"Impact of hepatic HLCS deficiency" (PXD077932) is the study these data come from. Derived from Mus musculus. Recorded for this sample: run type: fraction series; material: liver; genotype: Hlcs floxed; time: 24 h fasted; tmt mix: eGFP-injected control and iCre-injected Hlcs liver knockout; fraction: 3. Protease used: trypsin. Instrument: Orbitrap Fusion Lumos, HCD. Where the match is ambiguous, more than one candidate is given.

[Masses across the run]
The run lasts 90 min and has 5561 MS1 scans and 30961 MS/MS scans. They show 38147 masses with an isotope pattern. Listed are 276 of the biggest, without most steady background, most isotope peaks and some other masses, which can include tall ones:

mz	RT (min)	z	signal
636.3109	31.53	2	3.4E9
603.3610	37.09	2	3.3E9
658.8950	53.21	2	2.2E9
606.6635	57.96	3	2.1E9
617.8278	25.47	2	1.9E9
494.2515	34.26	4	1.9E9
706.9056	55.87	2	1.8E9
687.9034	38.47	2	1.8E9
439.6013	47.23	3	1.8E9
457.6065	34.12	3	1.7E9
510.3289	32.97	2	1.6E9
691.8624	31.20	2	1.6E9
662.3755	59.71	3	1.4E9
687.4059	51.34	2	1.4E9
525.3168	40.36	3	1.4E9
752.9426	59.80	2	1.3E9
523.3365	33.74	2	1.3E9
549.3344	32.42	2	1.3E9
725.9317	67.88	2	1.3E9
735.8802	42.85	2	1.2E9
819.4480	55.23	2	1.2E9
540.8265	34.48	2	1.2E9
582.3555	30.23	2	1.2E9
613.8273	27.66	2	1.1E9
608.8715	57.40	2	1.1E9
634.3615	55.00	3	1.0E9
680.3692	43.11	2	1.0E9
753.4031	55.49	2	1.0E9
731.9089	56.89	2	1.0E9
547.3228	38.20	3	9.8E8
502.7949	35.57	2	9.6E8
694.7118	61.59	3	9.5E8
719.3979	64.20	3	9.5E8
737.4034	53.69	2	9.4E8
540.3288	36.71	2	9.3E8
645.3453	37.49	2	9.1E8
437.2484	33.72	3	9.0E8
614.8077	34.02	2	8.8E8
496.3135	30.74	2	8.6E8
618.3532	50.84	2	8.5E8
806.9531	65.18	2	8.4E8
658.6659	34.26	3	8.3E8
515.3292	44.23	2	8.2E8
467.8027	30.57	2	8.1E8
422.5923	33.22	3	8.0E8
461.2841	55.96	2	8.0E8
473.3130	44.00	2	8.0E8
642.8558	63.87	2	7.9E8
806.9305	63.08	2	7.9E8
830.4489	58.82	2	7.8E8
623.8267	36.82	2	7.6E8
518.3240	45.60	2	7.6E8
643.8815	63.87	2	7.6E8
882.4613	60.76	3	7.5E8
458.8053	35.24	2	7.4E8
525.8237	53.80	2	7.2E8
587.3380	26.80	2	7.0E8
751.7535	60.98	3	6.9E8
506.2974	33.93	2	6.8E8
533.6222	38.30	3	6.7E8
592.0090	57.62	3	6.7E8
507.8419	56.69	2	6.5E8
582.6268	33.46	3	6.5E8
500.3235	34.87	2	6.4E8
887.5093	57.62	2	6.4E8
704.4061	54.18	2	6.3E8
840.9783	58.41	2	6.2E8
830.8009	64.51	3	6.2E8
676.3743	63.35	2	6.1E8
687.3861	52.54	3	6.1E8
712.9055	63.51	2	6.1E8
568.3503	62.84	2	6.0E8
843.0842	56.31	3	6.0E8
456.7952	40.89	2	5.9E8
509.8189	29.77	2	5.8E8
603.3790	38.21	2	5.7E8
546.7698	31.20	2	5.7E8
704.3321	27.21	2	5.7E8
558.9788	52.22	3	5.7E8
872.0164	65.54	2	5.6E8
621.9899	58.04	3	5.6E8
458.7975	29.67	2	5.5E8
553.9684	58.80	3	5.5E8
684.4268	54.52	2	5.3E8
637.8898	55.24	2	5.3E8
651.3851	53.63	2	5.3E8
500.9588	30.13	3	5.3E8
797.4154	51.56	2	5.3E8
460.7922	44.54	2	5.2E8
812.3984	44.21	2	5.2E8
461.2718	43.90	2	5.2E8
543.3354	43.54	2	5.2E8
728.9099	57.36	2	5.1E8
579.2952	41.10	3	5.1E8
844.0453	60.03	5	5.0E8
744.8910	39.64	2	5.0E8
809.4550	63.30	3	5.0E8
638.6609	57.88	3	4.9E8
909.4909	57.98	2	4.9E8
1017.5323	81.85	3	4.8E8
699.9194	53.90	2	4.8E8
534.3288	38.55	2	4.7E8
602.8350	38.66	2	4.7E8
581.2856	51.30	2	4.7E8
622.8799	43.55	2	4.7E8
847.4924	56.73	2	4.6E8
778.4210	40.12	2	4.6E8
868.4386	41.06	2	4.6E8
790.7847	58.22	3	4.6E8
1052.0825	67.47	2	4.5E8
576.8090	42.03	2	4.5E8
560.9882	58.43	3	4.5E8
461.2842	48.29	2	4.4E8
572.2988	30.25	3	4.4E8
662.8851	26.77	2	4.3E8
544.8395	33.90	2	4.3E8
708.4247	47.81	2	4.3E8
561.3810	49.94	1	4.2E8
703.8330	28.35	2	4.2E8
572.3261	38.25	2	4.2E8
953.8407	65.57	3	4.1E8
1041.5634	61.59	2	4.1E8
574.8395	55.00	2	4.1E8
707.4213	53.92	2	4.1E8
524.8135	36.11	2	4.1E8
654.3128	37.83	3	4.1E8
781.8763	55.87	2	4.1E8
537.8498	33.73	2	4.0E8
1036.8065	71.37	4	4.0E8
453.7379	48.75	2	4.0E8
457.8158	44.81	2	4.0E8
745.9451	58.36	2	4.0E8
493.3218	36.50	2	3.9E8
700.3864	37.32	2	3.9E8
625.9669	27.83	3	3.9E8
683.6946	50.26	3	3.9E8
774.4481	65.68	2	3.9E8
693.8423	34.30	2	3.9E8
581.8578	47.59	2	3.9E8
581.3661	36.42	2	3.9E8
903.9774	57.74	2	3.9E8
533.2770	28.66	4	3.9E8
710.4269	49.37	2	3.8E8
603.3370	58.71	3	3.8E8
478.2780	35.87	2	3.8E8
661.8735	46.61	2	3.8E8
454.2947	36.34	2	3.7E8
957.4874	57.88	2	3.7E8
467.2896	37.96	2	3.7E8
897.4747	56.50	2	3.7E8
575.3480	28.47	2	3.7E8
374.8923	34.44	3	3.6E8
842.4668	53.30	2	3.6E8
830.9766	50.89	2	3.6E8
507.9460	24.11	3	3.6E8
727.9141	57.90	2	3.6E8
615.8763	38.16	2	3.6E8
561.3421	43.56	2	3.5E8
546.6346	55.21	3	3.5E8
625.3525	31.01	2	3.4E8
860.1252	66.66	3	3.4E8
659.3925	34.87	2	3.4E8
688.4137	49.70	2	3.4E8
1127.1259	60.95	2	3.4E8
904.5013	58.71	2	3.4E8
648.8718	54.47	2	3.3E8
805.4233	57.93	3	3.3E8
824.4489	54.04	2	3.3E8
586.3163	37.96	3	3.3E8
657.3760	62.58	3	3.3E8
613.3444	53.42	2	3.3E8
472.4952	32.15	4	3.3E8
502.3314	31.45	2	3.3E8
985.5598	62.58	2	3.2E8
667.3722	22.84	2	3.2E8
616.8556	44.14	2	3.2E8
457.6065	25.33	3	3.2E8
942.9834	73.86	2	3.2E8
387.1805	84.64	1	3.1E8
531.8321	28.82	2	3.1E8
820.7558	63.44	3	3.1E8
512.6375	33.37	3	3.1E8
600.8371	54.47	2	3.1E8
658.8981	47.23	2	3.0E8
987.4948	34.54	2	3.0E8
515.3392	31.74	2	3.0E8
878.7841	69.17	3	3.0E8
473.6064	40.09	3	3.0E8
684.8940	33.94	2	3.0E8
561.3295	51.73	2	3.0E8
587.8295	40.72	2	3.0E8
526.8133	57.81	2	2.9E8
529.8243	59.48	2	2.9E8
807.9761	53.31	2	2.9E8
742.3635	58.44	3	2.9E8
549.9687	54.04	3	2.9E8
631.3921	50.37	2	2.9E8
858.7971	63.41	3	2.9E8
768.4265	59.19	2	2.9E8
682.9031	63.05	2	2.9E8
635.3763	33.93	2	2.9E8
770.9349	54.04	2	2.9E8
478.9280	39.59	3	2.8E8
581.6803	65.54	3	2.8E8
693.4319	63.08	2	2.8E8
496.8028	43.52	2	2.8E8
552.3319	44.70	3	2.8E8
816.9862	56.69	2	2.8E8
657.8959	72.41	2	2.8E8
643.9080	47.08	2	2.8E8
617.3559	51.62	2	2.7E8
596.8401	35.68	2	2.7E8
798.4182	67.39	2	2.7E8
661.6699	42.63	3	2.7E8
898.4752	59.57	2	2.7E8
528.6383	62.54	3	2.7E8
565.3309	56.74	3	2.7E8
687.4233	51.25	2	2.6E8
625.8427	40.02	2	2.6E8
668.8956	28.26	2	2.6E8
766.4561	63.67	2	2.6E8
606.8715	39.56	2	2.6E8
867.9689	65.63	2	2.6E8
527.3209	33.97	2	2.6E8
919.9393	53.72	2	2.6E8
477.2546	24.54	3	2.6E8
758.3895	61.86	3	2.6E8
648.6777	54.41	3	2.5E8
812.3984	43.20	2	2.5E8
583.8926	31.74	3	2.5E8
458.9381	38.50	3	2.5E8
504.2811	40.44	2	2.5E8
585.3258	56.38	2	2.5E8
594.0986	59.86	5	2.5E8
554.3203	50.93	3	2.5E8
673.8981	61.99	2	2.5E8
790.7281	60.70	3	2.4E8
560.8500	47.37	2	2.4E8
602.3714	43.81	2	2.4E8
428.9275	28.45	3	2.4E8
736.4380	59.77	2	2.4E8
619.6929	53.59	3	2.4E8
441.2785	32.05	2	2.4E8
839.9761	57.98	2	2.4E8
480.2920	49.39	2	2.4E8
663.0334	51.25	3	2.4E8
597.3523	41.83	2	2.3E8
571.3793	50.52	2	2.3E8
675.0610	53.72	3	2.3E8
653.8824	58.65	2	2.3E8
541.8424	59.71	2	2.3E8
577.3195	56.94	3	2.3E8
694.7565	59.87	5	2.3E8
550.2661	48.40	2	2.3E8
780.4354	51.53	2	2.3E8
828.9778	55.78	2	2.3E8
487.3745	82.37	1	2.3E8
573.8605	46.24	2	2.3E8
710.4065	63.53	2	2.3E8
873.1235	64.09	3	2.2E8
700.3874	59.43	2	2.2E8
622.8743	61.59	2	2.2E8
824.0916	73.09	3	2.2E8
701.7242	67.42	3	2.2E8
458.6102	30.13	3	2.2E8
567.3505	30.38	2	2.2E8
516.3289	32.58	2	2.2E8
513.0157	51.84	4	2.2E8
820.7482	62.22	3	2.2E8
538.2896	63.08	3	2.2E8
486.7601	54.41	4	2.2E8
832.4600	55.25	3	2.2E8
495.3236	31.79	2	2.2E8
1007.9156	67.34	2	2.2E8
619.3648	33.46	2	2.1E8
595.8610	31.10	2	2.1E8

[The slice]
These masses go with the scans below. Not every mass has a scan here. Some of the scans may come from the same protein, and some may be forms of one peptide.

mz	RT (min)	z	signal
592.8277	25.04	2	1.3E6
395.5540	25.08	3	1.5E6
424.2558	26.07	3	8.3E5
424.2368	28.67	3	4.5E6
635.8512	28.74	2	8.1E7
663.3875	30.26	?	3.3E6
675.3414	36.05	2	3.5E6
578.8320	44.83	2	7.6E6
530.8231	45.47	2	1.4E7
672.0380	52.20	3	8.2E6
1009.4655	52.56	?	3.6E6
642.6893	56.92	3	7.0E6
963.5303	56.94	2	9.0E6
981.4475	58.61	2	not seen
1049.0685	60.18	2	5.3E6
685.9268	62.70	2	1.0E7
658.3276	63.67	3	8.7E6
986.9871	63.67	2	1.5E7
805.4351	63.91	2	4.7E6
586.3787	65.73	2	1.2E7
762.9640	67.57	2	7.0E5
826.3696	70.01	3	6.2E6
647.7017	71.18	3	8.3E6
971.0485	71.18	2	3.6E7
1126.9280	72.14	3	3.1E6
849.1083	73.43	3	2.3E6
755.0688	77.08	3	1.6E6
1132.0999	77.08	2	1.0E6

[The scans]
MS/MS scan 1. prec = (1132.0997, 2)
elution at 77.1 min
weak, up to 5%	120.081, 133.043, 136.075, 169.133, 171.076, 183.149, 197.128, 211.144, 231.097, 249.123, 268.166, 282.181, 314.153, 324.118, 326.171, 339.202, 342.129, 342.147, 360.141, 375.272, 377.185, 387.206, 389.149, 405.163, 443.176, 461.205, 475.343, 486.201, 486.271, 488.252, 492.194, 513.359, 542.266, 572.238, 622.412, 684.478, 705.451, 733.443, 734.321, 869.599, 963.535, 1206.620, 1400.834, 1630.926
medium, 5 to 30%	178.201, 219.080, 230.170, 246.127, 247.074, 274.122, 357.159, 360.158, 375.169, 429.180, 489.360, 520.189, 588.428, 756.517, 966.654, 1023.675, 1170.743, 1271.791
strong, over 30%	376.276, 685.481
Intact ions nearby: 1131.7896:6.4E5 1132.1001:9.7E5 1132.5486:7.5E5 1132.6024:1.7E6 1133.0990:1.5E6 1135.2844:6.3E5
Peak labels: y1 +K[+229.1629] 376.276; y2 +I 489.360; y3 +V 588.428; y4 +P 685.481; y5 +A 756.517; y6 +L 869.599; y7 +P 966.654; y8 +G 1023.675; y9 +F 1170.743; y10 +T 1271.791; y11 +E 1400.834; y13 +TE 1630.926; b2 +DM 247.074; b3 +L 360.158; b4 +C[+57.0215] 520.189; b6 +IT 734.321; b3-H2O 342.147; a2 219.080; a4 492.194; int(PV-CO) 169.133; int(PL-CO) 183.149; int(PV) 197.128; int(PL) 211.144; int(TE) 231.097; int(LC[+57.0215]-CO) 246.127; int(TF) 249.123; int(GPL) 268.166; int(LC[+57.0215]) 274.122; int(PLA) 282.181; int(GPLA) 339.202; int(TEE-H2O) 342.129; int(C[+57.0215]IT-H2O) 357.159; int(TEE) 360.141; int(C[+57.0215]IT) 375.169; int(LC[+57.0215]I) 387.206; int(MLC[+57.0215]) 405.163; int(LC[+57.0215]IT) 488.252; imm F 120.081; imm C(cam) 133.043; intact tag 230.170
Plausible peptides:
1. DMLC[+57.0215]ITEETFGPLAPVIK[+229.1629] (99%)
From: Succinate-semialdehyde dehydrogenase, mitochondrial (Aldh5a1, Q8BWF0)

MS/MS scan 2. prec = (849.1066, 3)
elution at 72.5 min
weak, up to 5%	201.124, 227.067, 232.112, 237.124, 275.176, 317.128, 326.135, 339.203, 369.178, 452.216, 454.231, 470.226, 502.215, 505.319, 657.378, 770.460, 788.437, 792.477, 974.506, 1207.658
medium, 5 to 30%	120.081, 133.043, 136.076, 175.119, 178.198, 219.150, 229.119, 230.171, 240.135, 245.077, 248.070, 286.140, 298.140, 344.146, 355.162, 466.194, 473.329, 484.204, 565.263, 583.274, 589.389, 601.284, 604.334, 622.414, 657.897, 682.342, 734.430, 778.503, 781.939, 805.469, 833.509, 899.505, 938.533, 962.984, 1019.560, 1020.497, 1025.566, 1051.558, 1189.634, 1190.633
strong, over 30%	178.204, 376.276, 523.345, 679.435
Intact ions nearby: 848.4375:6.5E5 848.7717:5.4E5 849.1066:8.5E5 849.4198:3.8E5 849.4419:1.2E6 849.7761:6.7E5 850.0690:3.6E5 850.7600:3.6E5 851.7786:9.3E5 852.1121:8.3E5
Peak labels: nothing assigned
Plausible peptides: unknown

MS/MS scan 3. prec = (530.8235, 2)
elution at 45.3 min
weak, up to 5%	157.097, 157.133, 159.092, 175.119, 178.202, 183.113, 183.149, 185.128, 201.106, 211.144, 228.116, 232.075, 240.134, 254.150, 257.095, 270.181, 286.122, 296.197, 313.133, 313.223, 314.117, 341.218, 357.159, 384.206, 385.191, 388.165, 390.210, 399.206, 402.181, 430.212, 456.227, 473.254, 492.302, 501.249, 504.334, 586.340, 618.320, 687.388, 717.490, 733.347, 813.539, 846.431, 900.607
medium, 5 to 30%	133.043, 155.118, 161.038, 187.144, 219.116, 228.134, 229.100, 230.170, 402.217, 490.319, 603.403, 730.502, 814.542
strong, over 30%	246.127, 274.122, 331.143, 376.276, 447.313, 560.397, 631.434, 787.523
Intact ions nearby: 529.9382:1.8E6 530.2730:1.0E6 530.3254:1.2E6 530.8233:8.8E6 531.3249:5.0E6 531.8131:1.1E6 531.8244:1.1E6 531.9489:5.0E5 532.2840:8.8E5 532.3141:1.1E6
Peak labels: y1 +K[+229.1629] 376.276; y2 +A 447.313; y3 +L 560.397; y4 +A 631.434; y5 +V 730.502; y6 +G 787.523; y7 +L 900.607; b2 +C[+57.0215]L 274.122; b3 +G 331.143; b4 +V 430.212; b5 +A 501.249; b3-H2O 313.133; a1 133.043; a2 246.127; a4 402.217; a5 473.254; int(GV) 157.097; int(AL-CO) 157.133; int(AL) 185.128; int(GVA) 228.134; int(LGV) 270.181; int(LGVA) 341.218; intact tag 230.170
Plausible peptides:
1. C[+57.0215]LGVALAK[+229.1629] (99%)
From: Enoyl-CoA hydratase domain-containing protein 2, mitochondrial (Echdc2, Q3TLP5)

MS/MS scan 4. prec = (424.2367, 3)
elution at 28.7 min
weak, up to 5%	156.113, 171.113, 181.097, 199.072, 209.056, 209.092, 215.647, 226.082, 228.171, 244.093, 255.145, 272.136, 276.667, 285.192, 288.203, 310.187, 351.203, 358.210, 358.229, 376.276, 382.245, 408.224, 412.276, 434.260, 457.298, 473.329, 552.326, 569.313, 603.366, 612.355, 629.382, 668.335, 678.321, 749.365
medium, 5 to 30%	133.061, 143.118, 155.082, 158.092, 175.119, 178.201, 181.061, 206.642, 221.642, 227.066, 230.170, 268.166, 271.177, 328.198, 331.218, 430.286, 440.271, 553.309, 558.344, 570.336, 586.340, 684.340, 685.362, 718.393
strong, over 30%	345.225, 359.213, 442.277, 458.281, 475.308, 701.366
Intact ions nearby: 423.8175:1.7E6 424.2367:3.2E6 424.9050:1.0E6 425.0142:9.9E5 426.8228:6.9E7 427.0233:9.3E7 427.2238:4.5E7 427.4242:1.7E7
Peak labels: y1 +R 175.119; y2 +L 288.203; y3 +G 345.225; y4 +P 442.277; y4^2 221.642; y5 +Q 570.336; y6 +D 685.362; b1 +[+229.1629]-E 359.213; b2 +V 458.281; b3 +Q 586.340; b4 +D 701.366; y1-NH3 158.092; y2-NH3 271.177; y3-NH3 328.198; y5-NH3 553.309; y6-NH3 668.335; b2-H2O 440.271; b3-NH3 569.313; b4-NH3 684.340; a1 331.218; a2 430.286; a3 558.344; int(GL-CO) 143.118; int(PG) 155.082; int(GL) 171.113; int(QD) 244.093; int(PGL) 268.166; intact tag 230.170
Plausible peptides:
1. [+229.1629]-EVQDQPGLR (99%)
From: GDH/6PGL endoplasmic bifunctional protein (H6pd, Q8CFX1)

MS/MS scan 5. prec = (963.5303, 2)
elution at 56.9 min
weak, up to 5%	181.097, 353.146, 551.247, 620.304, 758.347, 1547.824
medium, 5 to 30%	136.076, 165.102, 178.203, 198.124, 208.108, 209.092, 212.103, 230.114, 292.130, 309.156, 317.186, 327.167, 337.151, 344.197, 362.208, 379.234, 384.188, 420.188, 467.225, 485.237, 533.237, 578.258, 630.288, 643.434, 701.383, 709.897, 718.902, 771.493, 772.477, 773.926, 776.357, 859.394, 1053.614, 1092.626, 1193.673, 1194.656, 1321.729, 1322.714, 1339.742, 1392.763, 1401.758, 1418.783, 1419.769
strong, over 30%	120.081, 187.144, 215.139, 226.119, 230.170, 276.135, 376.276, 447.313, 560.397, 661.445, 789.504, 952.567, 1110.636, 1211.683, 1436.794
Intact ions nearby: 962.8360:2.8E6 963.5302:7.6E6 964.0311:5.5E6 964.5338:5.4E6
Peak labels: y1 +K[+229.1629] 376.276; y2 +A 447.313; y3 +L 560.397; y4 +T 661.445; y5 +Q 789.504; y6 +Y 952.567; y7 +T 1053.614; y8 +G 1110.636; y9 +T 1211.683; y10 +Q 1339.742; y11 +P 1436.794; y11^2 718.902; b2 +TL 215.139; b3 +F 362.208; y4-H2O 643.434; y5-H2O 771.493; y5-NH3 772.477; y8-H2O 1092.626; y9-H2O 1193.673; y9-NH3 1194.656; y10-H2O 1321.729; y10-NH3 1322.714; y11-H2O 1418.783; y11-NH3 1419.769; y11-H2O^2 709.897; y12-NH3 1547.824; y12-H2O^2 773.926; b3-H2O 344.197; a2 187.144; int(QP-CO) 198.124; int(QT-H2O) 212.103; int(QP) 226.119; int(QT) 230.114; int(FQ) 276.135; int(YQ) 292.130; int(PQT-H2O) 309.156; int(PQT) 327.167; int(PQTG) 384.188; int(PQTGT) 485.237; imm F 120.081; imm Y 136.076; intact tag 230.170
Plausible peptides:
1. TLFQPQTGTYQTLAK[+229.1629] (99%)
From: SEC24 homolog C, COPII coat complex component (Sec24c, G3X972)

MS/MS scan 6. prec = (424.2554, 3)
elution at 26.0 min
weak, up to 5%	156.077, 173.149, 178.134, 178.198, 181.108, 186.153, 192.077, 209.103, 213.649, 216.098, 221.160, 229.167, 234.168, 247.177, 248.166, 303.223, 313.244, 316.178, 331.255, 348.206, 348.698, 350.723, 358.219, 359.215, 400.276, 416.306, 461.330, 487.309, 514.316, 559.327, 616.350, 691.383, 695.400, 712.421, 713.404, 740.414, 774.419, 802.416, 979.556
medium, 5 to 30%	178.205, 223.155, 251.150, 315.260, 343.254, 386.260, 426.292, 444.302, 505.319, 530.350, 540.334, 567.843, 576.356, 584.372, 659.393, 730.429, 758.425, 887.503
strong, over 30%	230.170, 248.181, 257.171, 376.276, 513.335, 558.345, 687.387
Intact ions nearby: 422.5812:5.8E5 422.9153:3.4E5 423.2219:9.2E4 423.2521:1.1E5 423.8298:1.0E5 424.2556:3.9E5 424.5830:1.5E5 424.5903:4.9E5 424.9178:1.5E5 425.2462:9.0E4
Peak labels: y1 +K[+229.1629] 376.276; y2 +H 513.335; y2^2 257.171; y3 +A 584.372; b1 +[+229.1629]-L 343.254; b2 +T 444.302; b3 +N 558.345; b4 +E 687.387; b5 +A 758.425; y4-H2O 695.400; y4-H2O^2 348.206; y4-NH3^2 348.698; b2-H2O 426.292; b3-H2O 540.334; b5-H2O 740.414; a1 315.260; a2 416.306; a3 530.350; a4 659.393; a5 730.429; int(AH-CO) 181.108; int(AH) 209.103; int(TN) 216.098; intact tag 230.170
Plausible peptides:
1. [+229.1629]-LTNEAHK[+229.1629] (99%)
From: Scavenger receptor cysteine-rich type 1 protein M130 (Cd163, Q2VLH6)

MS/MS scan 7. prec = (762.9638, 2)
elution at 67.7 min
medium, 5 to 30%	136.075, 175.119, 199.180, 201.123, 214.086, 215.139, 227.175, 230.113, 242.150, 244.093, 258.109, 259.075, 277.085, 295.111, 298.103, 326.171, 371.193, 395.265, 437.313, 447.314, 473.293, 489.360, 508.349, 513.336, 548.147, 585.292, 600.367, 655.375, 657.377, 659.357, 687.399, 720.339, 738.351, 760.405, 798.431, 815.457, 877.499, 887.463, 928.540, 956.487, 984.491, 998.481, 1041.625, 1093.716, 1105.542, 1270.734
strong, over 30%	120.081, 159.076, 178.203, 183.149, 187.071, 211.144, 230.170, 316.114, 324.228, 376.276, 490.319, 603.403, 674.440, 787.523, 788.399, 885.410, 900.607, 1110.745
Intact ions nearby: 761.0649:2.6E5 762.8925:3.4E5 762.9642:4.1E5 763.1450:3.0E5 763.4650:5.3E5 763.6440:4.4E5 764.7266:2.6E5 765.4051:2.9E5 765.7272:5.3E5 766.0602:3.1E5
Peak labels: y1 +K[+229.1629] 376.276; y2 +N 490.319; y3 +I 603.403; y4 +A 674.440; y5 +L 787.523; y6 +I 900.607; y8 +PI 1110.745; b2 +DA 187.071; b3 +E 316.114; y2-NH3 473.293; y8-NH3 1093.716; b3-H2O 298.103; a2 159.076; int(PII) 324.228; int(EVP) 326.171; int(PIIL) 437.313; int(PIILA) 508.349; intact tag 230.170
Plausible peptides:
1. DAEVPIILAINK[+229.1629] (99%)
From: Translation initiation factor IF-2, mitochondrial (Mtif2, Q91YJ5)

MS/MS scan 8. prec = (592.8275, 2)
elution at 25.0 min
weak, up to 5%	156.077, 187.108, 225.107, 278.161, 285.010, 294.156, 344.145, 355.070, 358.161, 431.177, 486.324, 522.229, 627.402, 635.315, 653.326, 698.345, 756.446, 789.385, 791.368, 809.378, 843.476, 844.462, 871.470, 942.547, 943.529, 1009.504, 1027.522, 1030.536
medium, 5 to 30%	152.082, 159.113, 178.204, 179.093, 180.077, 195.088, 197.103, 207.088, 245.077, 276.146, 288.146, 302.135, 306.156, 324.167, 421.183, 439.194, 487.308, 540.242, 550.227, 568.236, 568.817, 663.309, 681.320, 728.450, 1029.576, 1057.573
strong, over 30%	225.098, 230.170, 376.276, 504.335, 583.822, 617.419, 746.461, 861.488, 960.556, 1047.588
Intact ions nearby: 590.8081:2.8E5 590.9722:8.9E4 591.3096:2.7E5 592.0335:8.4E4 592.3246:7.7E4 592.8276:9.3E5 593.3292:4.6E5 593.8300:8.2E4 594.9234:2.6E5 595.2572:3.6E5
Peak labels: y1 +K[+229.1629] 376.276; y2 +Q 504.335; y3 +L 617.419; y4 +E 746.461; y5 +D 861.488; y6 +V 960.556; y7 +S 1047.588; b2 +HS 225.098; b3 +V 324.167; b4 +D 439.194; b5 +E 568.236; b6 +L 681.320; b7 +Q 809.378; y2-H2O 486.324; y2-NH3 487.308; y4-H2O 728.450; y5-H2O 843.476; y5-NH3 844.462; y6-H2O 942.547; y6-NH3 943.529; y7-H2O 1029.576; b2-H2O 207.088; b3-H2O 306.156; b4-H2O 421.183; b5-H2O 550.227; b6-H2O 663.309; b7-H2O 791.368; a2 197.103; a5 540.242; a6 653.326; precursor-H2O^2 583.822; int(SV-CO) 159.113; int(SV) 187.108; int(DE) 245.077; int(SVD) 302.135; int(VDE) 344.145; int(DEL) 358.161; int(SVDE) 431.177; intact tag 230.170
Plausible peptides:
1. HSVDELQK[+229.1629] (99%)
From: Shootin-1 (Shtn1, Q8K2Q9)

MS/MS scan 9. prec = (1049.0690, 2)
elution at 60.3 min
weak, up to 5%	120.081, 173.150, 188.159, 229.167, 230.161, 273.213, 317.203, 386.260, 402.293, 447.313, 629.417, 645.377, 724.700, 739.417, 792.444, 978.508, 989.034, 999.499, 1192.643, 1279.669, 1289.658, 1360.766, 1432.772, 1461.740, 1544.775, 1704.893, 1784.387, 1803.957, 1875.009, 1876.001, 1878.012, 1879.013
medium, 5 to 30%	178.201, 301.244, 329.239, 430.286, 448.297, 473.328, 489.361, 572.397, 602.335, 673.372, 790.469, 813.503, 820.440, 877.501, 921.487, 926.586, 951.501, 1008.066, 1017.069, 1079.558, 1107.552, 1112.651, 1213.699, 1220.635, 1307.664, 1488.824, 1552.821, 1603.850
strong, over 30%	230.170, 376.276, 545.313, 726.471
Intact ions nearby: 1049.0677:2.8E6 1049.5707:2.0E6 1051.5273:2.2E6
Peak labels: y1 +K[+229.1629] 376.276; y2 +I 489.361; y5 +PGM[+15.9949] 790.469; y6 +S 877.501; y13 1552.821; b1 +[+229.1629]-V 329.239; b2 +T 430.286; b3 +N[+0.9840] 545.313; b4 +G 602.335; b5 +A 673.372; b6 +F 820.440; b7 +T 921.487; b8 +G 978.508; b9 +E 1107.552; b10 +I 1220.635; b11 +S 1307.664; b13 +PG 1461.740; y3-CH4SO 572.397; y4-CH4SO 629.417; y5-CH4SO 726.471; y6-CH4SO 813.503; y7-CH4SO 926.586; y9-CH4SO 1112.651; y10-CH4SO 1213.699; y11-CH4SO 1360.766; y13-CH4SO 1488.824; y14-CH4SO 1603.850; y15-CH4SO 1704.893; b11-H2O 1289.658; b14-CH4SO 1544.775; a1 301.244; a2 402.293; a5 645.377; a6 792.444; a9 1079.558; a10 1192.643; a11 1279.669; precursor-CH4SO^2 1017.069; imm F 120.081; intact tag 230.170
Plausible peptides:
1. [+229.1629]-VTN[+0.9840]GAFTGEISPGM[+15.9949]IK[+229.1629] (95%)
From: Triosephosphate isomerase (Tpi1, P17751)

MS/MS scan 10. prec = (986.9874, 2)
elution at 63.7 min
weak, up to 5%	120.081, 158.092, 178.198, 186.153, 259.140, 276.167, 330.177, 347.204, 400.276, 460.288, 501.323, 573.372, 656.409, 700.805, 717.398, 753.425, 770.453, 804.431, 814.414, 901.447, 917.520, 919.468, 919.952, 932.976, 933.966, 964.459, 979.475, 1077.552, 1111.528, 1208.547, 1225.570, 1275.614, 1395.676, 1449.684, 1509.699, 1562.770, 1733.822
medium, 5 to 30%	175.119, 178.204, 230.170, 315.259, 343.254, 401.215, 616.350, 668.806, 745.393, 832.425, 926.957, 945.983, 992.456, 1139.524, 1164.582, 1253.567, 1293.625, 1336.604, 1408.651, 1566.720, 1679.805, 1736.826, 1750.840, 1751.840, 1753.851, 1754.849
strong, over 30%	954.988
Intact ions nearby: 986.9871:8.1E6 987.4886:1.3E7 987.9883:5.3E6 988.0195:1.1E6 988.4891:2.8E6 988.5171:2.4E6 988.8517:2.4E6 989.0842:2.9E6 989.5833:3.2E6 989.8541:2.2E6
Peak labels: y1 +R 175.119; y2 +T 276.167; y3 +A 347.204; y4 +L 460.288; y5 +I 573.372; b1 +[+229.1629]-L 343.254; b2 +G 400.276; b3 +T 501.323; b4 +D 616.350; b5 +E 745.393; b6 +S 832.425; b7 +C[+57.0215] 992.456; b8 +F 1139.524; b9 +N 1253.567; y1-NH3 158.092; y2-NH3 259.140; y3-NH3 330.177; y6-CH4SO 656.409; y7-CH4SO 770.453; y8-CH4SO 917.520; y9-CH4SO 1077.552; y10-CH4SO 1164.582; y11-CH4SO 1293.625; y12-CH4SO 1408.651; y13-CH4SO 1509.699; y14-CH4SO 1566.720; b6-H2O 814.414; b10-CH4SO 1336.604; b11-CH4SO 1449.684; b12-CH4SO 1562.770; b13-H2O 1679.805; a1 315.259; a5 717.398; a6 804.431; a7 964.459; a8 1111.528; a9 1225.570; precursor-CH4SO^2 954.988; imm F 120.081; intact tag 230.170
Plausible peptides:
1. [+229.1629]-LGTDESC[+57.0215]FNM[+15.9949]ILATR (99%)
From: Annexin A7 (Anxa7, Q07076)

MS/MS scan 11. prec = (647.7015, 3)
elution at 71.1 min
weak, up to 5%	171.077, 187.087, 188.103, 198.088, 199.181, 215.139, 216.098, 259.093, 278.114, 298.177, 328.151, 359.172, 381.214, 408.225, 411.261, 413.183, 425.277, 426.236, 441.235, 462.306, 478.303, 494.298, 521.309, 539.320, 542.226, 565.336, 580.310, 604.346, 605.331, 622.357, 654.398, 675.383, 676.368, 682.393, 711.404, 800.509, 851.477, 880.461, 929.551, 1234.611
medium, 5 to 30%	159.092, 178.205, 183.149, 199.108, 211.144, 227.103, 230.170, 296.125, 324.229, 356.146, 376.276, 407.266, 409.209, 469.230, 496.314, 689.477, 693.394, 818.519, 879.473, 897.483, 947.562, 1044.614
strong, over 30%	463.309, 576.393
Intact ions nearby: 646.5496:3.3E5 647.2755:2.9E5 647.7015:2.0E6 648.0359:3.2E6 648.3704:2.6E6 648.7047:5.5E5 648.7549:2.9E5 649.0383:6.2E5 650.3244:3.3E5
Peak labels: y1 +K[+229.1629] 376.276; y2 +S 463.309; y3 +I 576.393; y4 +L 689.477; y5 +E 818.519; y6 +E 947.562; y7 +P 1044.614; b2 +QS 216.098; b4 +PL 426.236; b5 +I 539.320; b7 +TA 711.404; b8 +W 897.483; y5-H2O 800.509; y6-H2O 929.551; b2-H2O 198.088; b3-NH3 296.125; b4-H2O 408.225; b4-NH3 409.209; b5-H2O 521.309; b6-H2O 622.357; b7-H2O 693.394; b8-H2O 879.473; b8-NH3 880.461; b11-H2O 1234.611; a2 188.103; int(PL-CO) 183.149; int(PE-CO) 199.108; int(PL) 211.144; int(IT) 215.139; int(PE) 227.103; int(EE) 259.093; int(SPL) 298.177; int(PLI) 324.229; int(PEE) 356.146; int(TAW) 359.172; int(SPLI) 411.261; int(WPE) 413.183; int(PLIT) 425.277; int(PEEL) 469.230; int(PLITA) 496.314; int(WPEE) 542.226; int(PLITAW) 682.393; imm W 159.092; intact tag 230.170
Plausible peptides:
1. QSPLITAWPEELISK[+229.1629] (99%)
From: GDH/6PGL endoplasmic bifunctional protein (H6pd, Q8CFX1)

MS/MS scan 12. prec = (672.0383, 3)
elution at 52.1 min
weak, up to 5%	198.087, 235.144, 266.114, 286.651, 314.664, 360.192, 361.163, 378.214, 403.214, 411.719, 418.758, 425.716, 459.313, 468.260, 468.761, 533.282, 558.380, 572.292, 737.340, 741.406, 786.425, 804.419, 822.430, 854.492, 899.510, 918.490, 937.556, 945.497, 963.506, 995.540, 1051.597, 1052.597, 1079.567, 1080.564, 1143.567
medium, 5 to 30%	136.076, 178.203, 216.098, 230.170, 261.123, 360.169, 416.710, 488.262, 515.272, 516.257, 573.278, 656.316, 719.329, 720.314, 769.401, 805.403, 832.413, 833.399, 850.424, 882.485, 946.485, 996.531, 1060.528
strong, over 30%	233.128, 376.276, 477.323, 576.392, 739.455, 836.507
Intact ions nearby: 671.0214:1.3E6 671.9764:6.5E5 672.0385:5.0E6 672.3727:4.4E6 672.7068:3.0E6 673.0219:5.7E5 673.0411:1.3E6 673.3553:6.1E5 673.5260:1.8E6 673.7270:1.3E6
Peak labels: y1 +K[+229.1629] 376.276; y2 +T 477.323; y3 +V 576.392; y4 +Y 739.455; y5 +P 836.507; y5^2 418.758; y6 +T 937.556; y7 +N 1051.597; b5 533.282; b7 +GM[+15.9949] 737.340; b8 +L 850.424; b8^2 425.716; b9 +I 963.506; b14^2 769.401; y2-H2O 459.313; y3-H2O 558.380; b3-NH3 266.114; b4-H2O 378.214; b5-H2O 515.272; b5-NH3 516.257; b6-H2O 572.292; b6-NH3 573.278; b6-H2O^2 286.651; b7-H2O 719.329; b7-NH3 720.314; b7-H2O^2 360.169; b8-CH4SO 786.425; b8-H2O 832.413; b8-NH3 833.399; b8-H2O^2 416.710; b9-CH4SO 899.510; b9-H2O 945.497; b9-NH3 946.485; b10-NH3 1060.528; a8 822.430; int(NT-H2O) 198.087; int(NT) 216.098; int(PY-CO) 233.128; int(PY) 261.123; int(PYV) 360.192; imm Y 136.076; intact tag 230.170; y7 13C 1052.597
Plausible peptides:
1. QGPLHGM[+15.9949]LINTPYVTK[+229.1629] (99%)
From: Acetyl-CoA carboxylase 1 (Acaca, Q5SWU9)

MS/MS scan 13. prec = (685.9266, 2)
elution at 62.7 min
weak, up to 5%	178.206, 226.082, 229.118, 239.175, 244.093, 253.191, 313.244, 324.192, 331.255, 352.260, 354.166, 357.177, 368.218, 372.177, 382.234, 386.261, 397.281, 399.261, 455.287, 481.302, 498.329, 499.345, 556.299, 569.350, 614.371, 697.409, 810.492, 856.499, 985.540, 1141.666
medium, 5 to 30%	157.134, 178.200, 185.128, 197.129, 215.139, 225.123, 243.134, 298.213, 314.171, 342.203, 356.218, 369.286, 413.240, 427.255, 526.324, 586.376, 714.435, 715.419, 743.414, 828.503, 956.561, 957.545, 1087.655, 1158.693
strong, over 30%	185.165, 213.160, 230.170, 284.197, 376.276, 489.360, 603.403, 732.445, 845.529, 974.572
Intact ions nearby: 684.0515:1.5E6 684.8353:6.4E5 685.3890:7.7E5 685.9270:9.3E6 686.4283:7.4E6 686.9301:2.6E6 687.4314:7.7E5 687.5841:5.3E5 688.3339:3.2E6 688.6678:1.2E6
Peak labels: y1 +K[+229.1629] 376.276; y2 +L 489.360; y3 +N 603.403; y4 +E 732.445; y5 +L 845.529; y6 +E 974.572; y7 +I 1087.655; y8 +A 1158.693; b2 +VL 213.160; b3 +A 284.197; b4 +I 397.281; b5 +E 526.324; y3-NH3 586.376; y4-H2O 714.435; y4-NH3 715.419; y5-NH3 828.503; y6-H2O 956.561; y6-NH3 957.545; y8-NH3 1141.666; a2 185.165; a4 369.286; a5 498.329; int(LA-CO) 157.134; int(LA) 185.128; int(IE-CO) 215.139; int(IE-H2O) 225.123; int(EN-H2O) 226.082; int(IE) 243.134; int(EN) 244.093; int(LAI) 298.213; int(AIE) 314.171; int(ELE-H2O) 354.166; int(IEL) 356.218; int(LEN) 357.177; int(ELE) 372.177; int(LAIE) 427.255; intact tag 230.170
Plausible peptides:
1. VLAIELENLK[+229.1629] (99%)
From: Shootin-1 (Shtn1, Q8K2Q9)

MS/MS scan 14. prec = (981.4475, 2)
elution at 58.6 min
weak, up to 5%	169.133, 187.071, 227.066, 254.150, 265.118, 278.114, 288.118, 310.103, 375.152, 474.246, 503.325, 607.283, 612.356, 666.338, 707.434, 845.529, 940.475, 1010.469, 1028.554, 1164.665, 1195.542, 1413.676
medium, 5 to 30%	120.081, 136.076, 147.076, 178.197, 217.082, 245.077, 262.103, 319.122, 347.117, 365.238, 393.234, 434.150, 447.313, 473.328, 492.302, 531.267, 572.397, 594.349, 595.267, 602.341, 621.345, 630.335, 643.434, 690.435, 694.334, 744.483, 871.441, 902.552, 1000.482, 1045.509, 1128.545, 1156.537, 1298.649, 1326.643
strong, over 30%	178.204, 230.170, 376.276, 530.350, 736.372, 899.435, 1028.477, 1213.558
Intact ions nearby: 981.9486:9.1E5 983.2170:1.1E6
Peak labels: y1 +Q 147.076; y2 +D 262.103; b1 +[+229.1629]-Y 393.234; b2 +V 492.302; b3 +E 621.345; b4 +D 736.372; b5 +Y 899.435; b6 +E 1028.477; b7 +Q 1156.537; b8 +G 1213.558; b9 +L 1326.643; b10 +S 1413.676; y2-NH3 245.077; b6-H2O 1010.469; b8-H2O 1195.542; a1 365.238; a5 871.441; a6 1000.482; a7 1128.545; a9 1298.649; int(GE) 187.071; int(TD) 217.082; int(GET) 288.118; int(SGET) 375.152; imm Y 136.076; intact tag 230.170
Plausible peptides:
1. [+229.1629]-YVEDYEQGLSGETDQ (99%)
From: P2X purinoceptor (P2rx4, Q9Z257)

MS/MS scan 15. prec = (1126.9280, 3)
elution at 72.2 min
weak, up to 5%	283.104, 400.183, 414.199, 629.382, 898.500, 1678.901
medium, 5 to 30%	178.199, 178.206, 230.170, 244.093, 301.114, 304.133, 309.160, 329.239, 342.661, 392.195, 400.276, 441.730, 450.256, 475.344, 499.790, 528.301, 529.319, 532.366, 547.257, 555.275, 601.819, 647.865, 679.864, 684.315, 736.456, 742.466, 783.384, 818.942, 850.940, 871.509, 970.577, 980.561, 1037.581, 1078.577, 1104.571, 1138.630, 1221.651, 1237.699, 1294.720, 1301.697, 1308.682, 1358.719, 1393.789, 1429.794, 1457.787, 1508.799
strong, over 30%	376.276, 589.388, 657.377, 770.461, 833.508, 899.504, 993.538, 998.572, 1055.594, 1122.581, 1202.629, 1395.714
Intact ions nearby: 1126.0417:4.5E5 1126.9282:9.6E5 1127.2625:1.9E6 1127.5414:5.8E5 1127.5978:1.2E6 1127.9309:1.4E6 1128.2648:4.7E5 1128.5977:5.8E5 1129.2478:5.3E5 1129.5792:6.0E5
Peak labels: y1 +K[+229.1629] 376.276; y2 +V 475.344; y3 +G 532.366; y4 +G 589.388; y5 +F 736.456; y6 +P 833.508; y7 +C[+57.0215] 993.538; y8 +E 1122.581; y9 +V 1221.651; y10 +S 1308.682; y11 +S 1395.714; y12 +I 1508.799; y14 +GL 1678.901; b1 +[+229.1629]-V 329.239; b2 +A 400.276; b3 +E 529.319; b4 +Q 657.377; b5 +L 770.461; b6 +E 899.504; b7 +V 998.572; b8 +G 1055.594; b9 +M[+15.9949] 1202.629; b10 +V 1301.697; b11 +G 1358.719; b12 +V 1457.787; y8-H2O 1104.571; b7-H2O 980.561; b8-H2O 1037.581; b9-CH4SO 1138.630; b10-CH4SO 1237.699; b11-CH4SO 1294.720; b12-CH4SO 1393.789; a4 629.382; a5 742.466; a6 871.509; a7 970.577; a12 1429.794; int(NE) 244.093; int(NEG-H2O) 283.104; int(NEG) 301.114; int(VGM[+15.9949]) 304.133; int(GVNE) 400.183; int(NEGL) 414.199; intact tag 230.170
Plausible peptides:
1. [+229.1629]-VAEQLEVGM[+15.9949]VGVNEGLISSVEC[+57.0215]PFGGVK[+229.1629] (99%)
From: Succinate-semialdehyde dehydrogenase, mitochondrial (Aldh5a1, Q8BWF0)

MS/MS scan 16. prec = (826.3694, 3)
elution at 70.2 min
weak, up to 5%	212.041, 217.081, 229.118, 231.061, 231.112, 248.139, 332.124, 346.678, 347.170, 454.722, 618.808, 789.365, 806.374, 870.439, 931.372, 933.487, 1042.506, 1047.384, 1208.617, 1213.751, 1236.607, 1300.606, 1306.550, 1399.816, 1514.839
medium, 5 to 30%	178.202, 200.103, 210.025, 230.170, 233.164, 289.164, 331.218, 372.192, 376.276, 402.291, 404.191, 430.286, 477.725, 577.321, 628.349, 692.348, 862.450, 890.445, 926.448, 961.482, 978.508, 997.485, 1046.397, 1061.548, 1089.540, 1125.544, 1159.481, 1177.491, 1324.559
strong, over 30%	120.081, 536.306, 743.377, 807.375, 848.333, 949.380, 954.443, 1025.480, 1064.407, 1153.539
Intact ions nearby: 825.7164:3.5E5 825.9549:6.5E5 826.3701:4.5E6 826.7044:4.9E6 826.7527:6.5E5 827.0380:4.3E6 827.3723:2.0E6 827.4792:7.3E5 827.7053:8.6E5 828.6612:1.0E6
Peak labels: nothing assigned
Plausible peptides: no reliable match

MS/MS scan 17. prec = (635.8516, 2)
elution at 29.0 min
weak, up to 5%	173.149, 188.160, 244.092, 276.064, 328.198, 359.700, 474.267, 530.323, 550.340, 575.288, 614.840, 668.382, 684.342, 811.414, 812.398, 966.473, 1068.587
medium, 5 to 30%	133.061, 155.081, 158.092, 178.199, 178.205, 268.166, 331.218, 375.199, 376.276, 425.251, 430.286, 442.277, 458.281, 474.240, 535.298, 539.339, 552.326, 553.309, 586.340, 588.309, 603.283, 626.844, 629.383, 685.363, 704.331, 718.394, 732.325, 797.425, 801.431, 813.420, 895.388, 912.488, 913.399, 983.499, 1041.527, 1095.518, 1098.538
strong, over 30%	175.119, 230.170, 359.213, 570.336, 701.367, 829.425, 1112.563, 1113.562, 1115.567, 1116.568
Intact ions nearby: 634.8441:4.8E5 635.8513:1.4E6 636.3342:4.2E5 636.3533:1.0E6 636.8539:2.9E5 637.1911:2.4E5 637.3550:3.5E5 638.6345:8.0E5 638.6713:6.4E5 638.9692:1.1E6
Same neutral mass as scan 4, at another charge and at about the same time. The peaks in common include scan 4's b1, b2, b3, b4, y1, y4, y5 and y6.
Peak labels: y1 +R 175.119; y4 +PGL 442.277; y5 +Q 570.336; y6 +D 685.363; y7 +Q 813.420; y8 +V 912.488; b1 +[+229.1629]-E 359.213; b2 +V 458.281; b3 +Q 586.340; b4 +D 701.367; b5 +Q 829.425; b7 +PG 983.499; y1-NH3 158.092; y3-NH3 328.198; y4-NH3 425.251; y5-NH3 553.309; b4-NH3 684.342; b5-H2O 811.414; b5-NH3 812.398; b7-NH3 966.473; a1 331.218; a2 430.286; a5 801.431; precursor-H2O^2 626.844; int(PG) 155.081; int(QD) 244.092; int(PGL) 268.166; intact tag 230.170
Plausible peptides:
1. [+229.1629]-EVQDQPGLR (99%)
From: GDH/6PGL endoplasmic bifunctional protein (H6pd, Q8CFX1)

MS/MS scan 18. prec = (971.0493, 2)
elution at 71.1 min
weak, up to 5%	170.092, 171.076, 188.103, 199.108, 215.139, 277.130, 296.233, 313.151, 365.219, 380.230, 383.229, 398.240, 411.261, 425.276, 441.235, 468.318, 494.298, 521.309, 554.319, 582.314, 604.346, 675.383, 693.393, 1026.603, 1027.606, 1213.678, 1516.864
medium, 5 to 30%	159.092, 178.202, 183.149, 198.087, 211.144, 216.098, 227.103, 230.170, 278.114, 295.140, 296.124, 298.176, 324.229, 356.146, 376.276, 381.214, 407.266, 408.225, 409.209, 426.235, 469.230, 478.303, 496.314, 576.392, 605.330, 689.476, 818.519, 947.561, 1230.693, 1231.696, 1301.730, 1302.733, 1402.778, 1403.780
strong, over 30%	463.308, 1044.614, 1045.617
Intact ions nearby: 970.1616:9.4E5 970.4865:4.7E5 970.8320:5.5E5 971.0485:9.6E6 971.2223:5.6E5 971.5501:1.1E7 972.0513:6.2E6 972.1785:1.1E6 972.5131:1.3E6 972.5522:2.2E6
Same neutral mass as scan 11, in a different charge state and at about the same time. Recurring here: that scan's b4, y1, y2, y3, y4, y5, y6 and y7.
Peak labels: y1 +K[+229.1629] 376.276; y2 +S 463.308; y3 +I 576.392; y4 +L 689.476; y5 +E 818.519; y6 +E 947.561; y7 +P 1044.614; y8 +W 1230.693; y9 +A 1301.730; y10 +T 1402.778; b2 +QS 216.098; b3 +P 313.151; b4 +L 426.235; y7-H2O 1026.603; y8-NH3 1213.678; b2-H2O 198.087; b3-H2O 295.140; b3-NH3 296.124; b4-H2O 408.225; b4-NH3 409.209; b5-H2O 521.309; b7-H2O 693.393; a2 188.103; a4 398.240; int(PL-CO) 183.149; int(PE-CO) 199.108; int(PL) 211.144; int(IT) 215.139; int(PE) 227.103; int(SPL) 298.176; int(PLI) 324.229; int(PEE) 356.146; int(SPLI) 411.261; int(PLIT) 425.276; int(PEEL) 469.230; int(PLITA) 496.314; int(PEELI) 582.314; imm W 159.092; intact tag 230.170; y7-H2O 13C 1027.606; y7 13C 1045.617
Plausible peptides:
1. QSPLITAWPEELISK[+229.1629] (99%)
From: GDH/6PGL endoplasmic bifunctional protein (H6pd, Q8CFX1)

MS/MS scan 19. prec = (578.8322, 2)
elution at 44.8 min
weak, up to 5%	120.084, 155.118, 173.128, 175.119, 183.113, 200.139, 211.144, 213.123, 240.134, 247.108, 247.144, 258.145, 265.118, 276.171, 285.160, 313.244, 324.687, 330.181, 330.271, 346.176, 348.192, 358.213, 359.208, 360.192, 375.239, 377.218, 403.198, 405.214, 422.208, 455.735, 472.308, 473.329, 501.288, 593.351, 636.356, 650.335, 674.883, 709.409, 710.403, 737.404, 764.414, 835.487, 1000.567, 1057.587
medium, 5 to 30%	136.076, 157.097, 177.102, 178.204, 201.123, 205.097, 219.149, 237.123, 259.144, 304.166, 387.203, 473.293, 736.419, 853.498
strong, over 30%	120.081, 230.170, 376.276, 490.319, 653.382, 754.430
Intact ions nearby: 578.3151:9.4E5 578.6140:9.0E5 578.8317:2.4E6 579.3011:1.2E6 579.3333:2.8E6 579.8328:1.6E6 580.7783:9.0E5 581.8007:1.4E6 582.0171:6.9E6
Peak labels: y1 +K[+229.1629] 376.276; y2 +N 490.319; y3 +Y 653.382; y4 +T 754.430; y5 +V 853.498; y6 +F 1000.567; y7 +G 1057.587; b2 +VG 157.097; b3 +F 304.166; y2-H2O 472.308; y2-NH3 473.293; y3-NH3 636.356; y4-H2O 736.419; y4-NH3 737.404; y5-H2O 835.487; a3 276.171; int(VT-CO) 173.128; int(GF-CO) 177.102; int(VT-H2O) 183.113; int(VT) 201.123; int(GF) 205.097; int(FV-CO) 219.149; int(TY-CO) 237.123; int(TY-H2O) 247.108; int(FV) 247.144; int(TY) 265.118; int(FVT-H2O) 330.181; int(FVT) 348.192; int(GFVT) 405.214; imm F 120.081; imm Y 136.076; intact tag 230.170
Plausible peptides:
1. VGFVTYNK[+229.1629] (99%)
From: SEC24 homolog C, COPII coat complex component (Sec24c, G3X972)

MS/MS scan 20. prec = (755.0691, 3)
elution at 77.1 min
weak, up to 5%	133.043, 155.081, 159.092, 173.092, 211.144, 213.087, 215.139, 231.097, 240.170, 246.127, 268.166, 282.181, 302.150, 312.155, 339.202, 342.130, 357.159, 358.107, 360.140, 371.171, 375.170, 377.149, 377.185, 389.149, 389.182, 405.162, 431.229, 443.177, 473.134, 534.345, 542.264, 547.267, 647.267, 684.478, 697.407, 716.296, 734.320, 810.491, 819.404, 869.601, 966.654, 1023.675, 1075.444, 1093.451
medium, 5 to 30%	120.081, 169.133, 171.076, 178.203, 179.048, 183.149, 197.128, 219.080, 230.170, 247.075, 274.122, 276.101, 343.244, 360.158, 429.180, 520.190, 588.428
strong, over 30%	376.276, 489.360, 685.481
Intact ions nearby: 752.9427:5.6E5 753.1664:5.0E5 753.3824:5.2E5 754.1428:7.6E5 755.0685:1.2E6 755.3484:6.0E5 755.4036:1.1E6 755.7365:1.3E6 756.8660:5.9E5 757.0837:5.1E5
The same neutral mass as scan 1, at another charge and at about the same time. Shared peaks include that scan's b6, y1, y2, y3, y4, y6, y7 and y8.
Peak labels: y1 +K[+229.1629] 376.276; y2 +I 489.360; y3 +V 588.428; y4 +P 685.481; y4^2 343.244; y6 +LA 869.601; y7 +P 966.654; y8 +G 1023.675; b2 +DM 247.075; b3 +L 360.158; b4 +C[+57.0215] 520.190; b6 +IT 734.320; b9 +EET 1093.451; b9-H2O 1075.444; a2 219.080; int(GP) 155.081; int(PV-CO) 169.133; int(PL-CO) 183.149; int(PV) 197.128; int(PL) 211.144; int(TE-H2O) 213.087; int(IT) 215.139; int(TE) 231.097; int(LC[+57.0215]-CO) 246.127; int(GPL) 268.166; int(LC[+57.0215]) 274.122; int(PLA) 282.181; int(FGP) 302.150; int(GPLA) 339.202; int(TEE-H2O) 342.130; int(C[+57.0215]IT-H2O) 357.159; int(TEE) 360.140; int(C[+57.0215]IT) 375.170; int(MLC[+57.0215]) 405.162; imm F 120.081; imm C(cam) 133.043; intact tag 230.170
Plausible peptides:
1. DMLC[+57.0215]ITEETFGPLAPVIK[+229.1629] (99%)
From: Succinate-semialdehyde dehydrogenase, mitochondrial (Aldh5a1, Q8BWF0)

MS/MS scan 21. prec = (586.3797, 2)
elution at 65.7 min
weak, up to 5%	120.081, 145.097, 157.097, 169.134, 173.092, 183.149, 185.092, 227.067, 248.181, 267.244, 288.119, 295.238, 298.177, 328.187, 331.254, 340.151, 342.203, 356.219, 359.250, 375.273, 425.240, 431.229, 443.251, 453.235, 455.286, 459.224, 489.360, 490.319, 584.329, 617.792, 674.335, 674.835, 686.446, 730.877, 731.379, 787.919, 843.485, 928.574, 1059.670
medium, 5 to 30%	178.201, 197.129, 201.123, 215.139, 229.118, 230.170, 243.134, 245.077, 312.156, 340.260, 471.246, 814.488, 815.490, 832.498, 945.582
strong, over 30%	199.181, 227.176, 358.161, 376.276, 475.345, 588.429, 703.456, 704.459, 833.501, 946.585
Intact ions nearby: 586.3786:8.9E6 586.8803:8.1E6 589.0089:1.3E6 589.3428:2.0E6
Peak labels: y1 +K[+229.1629] 376.276; y2 +V 475.345; y3 +L 588.429; y4 +D 703.456; y5 +E 832.498; y6 +L 945.582; b2 +LL 227.176; b3 +L 340.260; b5 +ED 584.329; y1-NH3 359.250; y5-H2O 814.488; a2 199.181; int(DL-CO) 201.123; int(LE-CO) 215.139; int(ED-H2O) 227.067; int(DL) 229.118; int(LE) 243.134; int(ED) 245.077; int(DLV) 328.187; int(LED-H2O) 340.151; int(LLE) 356.219; int(LED) 358.161; int(LLED) 471.246; intact tag 230.170
Plausible peptides:
1. LLLEDLVK[+229.1629] (99%)
From: Acetyl-CoA carboxylase 1 (Acaca, Q5SWU9)

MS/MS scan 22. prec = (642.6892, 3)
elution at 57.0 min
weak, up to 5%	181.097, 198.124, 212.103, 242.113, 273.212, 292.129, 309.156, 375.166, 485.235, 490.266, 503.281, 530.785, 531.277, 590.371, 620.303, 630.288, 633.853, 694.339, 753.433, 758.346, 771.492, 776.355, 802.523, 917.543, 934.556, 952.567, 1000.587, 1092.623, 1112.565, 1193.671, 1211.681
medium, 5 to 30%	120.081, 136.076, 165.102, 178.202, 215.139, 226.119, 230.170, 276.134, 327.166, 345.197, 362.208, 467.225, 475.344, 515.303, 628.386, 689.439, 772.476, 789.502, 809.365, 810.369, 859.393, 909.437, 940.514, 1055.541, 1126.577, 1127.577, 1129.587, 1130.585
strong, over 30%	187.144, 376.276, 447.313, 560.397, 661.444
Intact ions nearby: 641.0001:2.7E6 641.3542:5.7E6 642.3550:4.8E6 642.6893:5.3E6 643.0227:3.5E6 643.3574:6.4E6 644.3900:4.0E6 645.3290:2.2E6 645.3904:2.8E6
Same neutral mass as scan 5, in a different charge state and at about the same time. Shared peaks include scan 5's b3, y1, y2, y3, y4, y5, y6 and y9.
Peak labels: y1 +K[+229.1629] 376.276; y2 +A 447.313; y3 +L 560.397; y4 +T 661.444; y5 +Q 789.502; y6 +Y 952.567; y9 +TGT 1211.681; b2 +TL 215.139; b3 +F 362.208; b4 +Q 490.266; y5-H2O 771.492; y5-NH3 772.476; y6-H2O 934.556; y8-H2O 1092.623; y9-H2O 1193.671; a2 187.144; int(QP-CO) 198.124; int(QP) 226.119; int(FQ) 276.134; int(YQ) 292.129; int(PQT-H2O) 309.156; int(PQT) 327.166; int(PQTGT) 485.235; imm F 120.081; imm Y 136.076; intact tag 230.170
Plausible peptides:
1. TLFQPQTGTYQTLAK[+229.1629] (99%)
From: SEC24 homolog C, COPII coat complex component (Sec24c, G3X972)

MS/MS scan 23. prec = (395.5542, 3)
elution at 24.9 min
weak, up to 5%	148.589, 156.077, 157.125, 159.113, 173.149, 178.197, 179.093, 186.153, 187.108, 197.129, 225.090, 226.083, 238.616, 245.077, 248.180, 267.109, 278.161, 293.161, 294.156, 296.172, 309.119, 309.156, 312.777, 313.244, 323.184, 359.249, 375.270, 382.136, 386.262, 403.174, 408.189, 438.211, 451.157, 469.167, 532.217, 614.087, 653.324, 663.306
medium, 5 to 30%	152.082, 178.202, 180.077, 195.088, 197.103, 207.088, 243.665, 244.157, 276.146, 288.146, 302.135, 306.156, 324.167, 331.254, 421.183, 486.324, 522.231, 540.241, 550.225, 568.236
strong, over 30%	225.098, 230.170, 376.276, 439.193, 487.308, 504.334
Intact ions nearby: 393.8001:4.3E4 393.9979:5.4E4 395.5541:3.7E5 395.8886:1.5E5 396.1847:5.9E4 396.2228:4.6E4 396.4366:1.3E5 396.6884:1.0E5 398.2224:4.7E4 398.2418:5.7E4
Same neutral mass as scan 8, in a different charge state and at about the same time. Shared peaks include scan 8's b2, b3, b4, b5, y1 and y2.
Peak labels: y1 +K[+229.1629] 376.276; y2 +Q 504.334; b2 +HS 225.098; b3 +V 324.167; b4 +D 439.193; b5 +E 568.236; y1-NH3 359.249; y2-H2O 486.324; y2-NH3 487.308; y2-NH3^2 244.157; b2-H2O 207.088; b3-H2O 306.156; b4-H2O 421.183; b5-H2O 550.225; b6-H2O 663.306; a2 197.103; a3 296.172; a5 540.241; int(SV-CO) 159.113; int(SV) 187.108; int(DE) 245.077; int(SVD) 302.135; intact tag 230.170
Plausible peptides:
1. HSVDELQK[+229.1629] (99%)
From: Shootin-1 (Shtn1, Q8K2Q9)

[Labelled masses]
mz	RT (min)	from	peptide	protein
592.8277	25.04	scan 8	HSVDELQK[+229.1629]	Shtn1
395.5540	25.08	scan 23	HSVDELQK[+229.1629]	Shtn1
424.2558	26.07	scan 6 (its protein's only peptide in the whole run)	[+229.1629]-LTNEAHK[+229.1629]	Cd163 (rests on one peptide)
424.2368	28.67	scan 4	[+229.1629]-EVQDQPGLR	H6pd
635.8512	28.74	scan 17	[+229.1629]-EVQDQPGLR	H6pd
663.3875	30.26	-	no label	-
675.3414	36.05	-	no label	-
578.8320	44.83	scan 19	VGFVTYNK[+229.1629]	Sec24c
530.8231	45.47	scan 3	C[+57.0215]LGVALAK[+229.1629]	Echdc2
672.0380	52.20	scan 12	QGPLHGM[+15.9949]LINTPYVTK[+229.1629]	Acaca
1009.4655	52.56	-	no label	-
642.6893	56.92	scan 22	TLFQPQTGTYQTLAK[+229.1629]	Sec24c
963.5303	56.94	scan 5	TLFQPQTGTYQTLAK[+229.1629]	Sec24c
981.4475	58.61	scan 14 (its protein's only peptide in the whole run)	[+229.1629]-YVEDYEQGLSGETDQ	P2rx4 (rests on one peptide)
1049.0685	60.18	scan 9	[+229.1629]-VTN[+0.9840]GAFTGEISPGM[+15.9949]IK[+229.1629]	Tpi1
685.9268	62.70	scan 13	VLAIELENLK[+229.1629]	Shtn1
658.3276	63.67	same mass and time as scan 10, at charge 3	[+229.1629]-LGTDESC[+57.0215]FNM[+15.9949]ILATR	Anxa7
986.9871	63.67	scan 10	[+229.1629]-LGTDESC[+57.0215]FNM[+15.9949]ILATR	Anxa7
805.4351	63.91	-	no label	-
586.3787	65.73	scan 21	LLLEDLVK[+229.1629]	Acaca
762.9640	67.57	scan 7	DAEVPIILAINK[+229.1629]	Mtif2
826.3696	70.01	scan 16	no label	-
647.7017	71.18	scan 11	QSPLITAWPEELISK[+229.1629]	H6pd
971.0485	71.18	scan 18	QSPLITAWPEELISK[+229.1629]	H6pd
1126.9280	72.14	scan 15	[+229.1629]-VAEQLEVGM[+15.9949]VGVNEGLISSVEC[+57.0215]PFGGVK[+229.1629]	Aldh5a1
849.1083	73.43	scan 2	no label	-
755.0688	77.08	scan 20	DMLC[+57.0215]ITEETFGPLAPVIK[+229.1629]	Aldh5a1
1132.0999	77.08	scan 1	DMLC[+57.0215]ITEETFGPLAPVIK[+229.1629]	Aldh5a1

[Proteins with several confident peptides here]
- Scans 1, 15 and 20: 2 peptides of Succinate-semialdehyde dehydrogenase, mitochondrial (Aldh5a1, Q8BWF0). These scans cover residues 419-436 and 469-496 of its 523 residues.
- Scans 4, 11, 17 and 18: 2 peptides of GDH/6PGL endoplasmic bifunctional protein (H6pd, Q8CFX1). These scans cover residues 427-435 and 550-564 of its 789 residues.
- Scans 5, 19 and 22: 2 peptides of SEC24 homolog C, COPII coat complex component (Sec24c, G3X972). These scans cover residues 549-556 and 673-687 of its 1096 residues.
- Scans 8, 13 and 23: 2 peptides of Shootin-1 (Shtn1, Q8K2Q9). These scans cover residues 160-169 and 336-343 of its 631 residues.
- Scans 12 and 21: 2 peptides of Acetyl-CoA carboxylase 1 (Acaca, Q5SWU9). These scans cover residues 1564-1579 and 2221-2228 of its 2345 residues.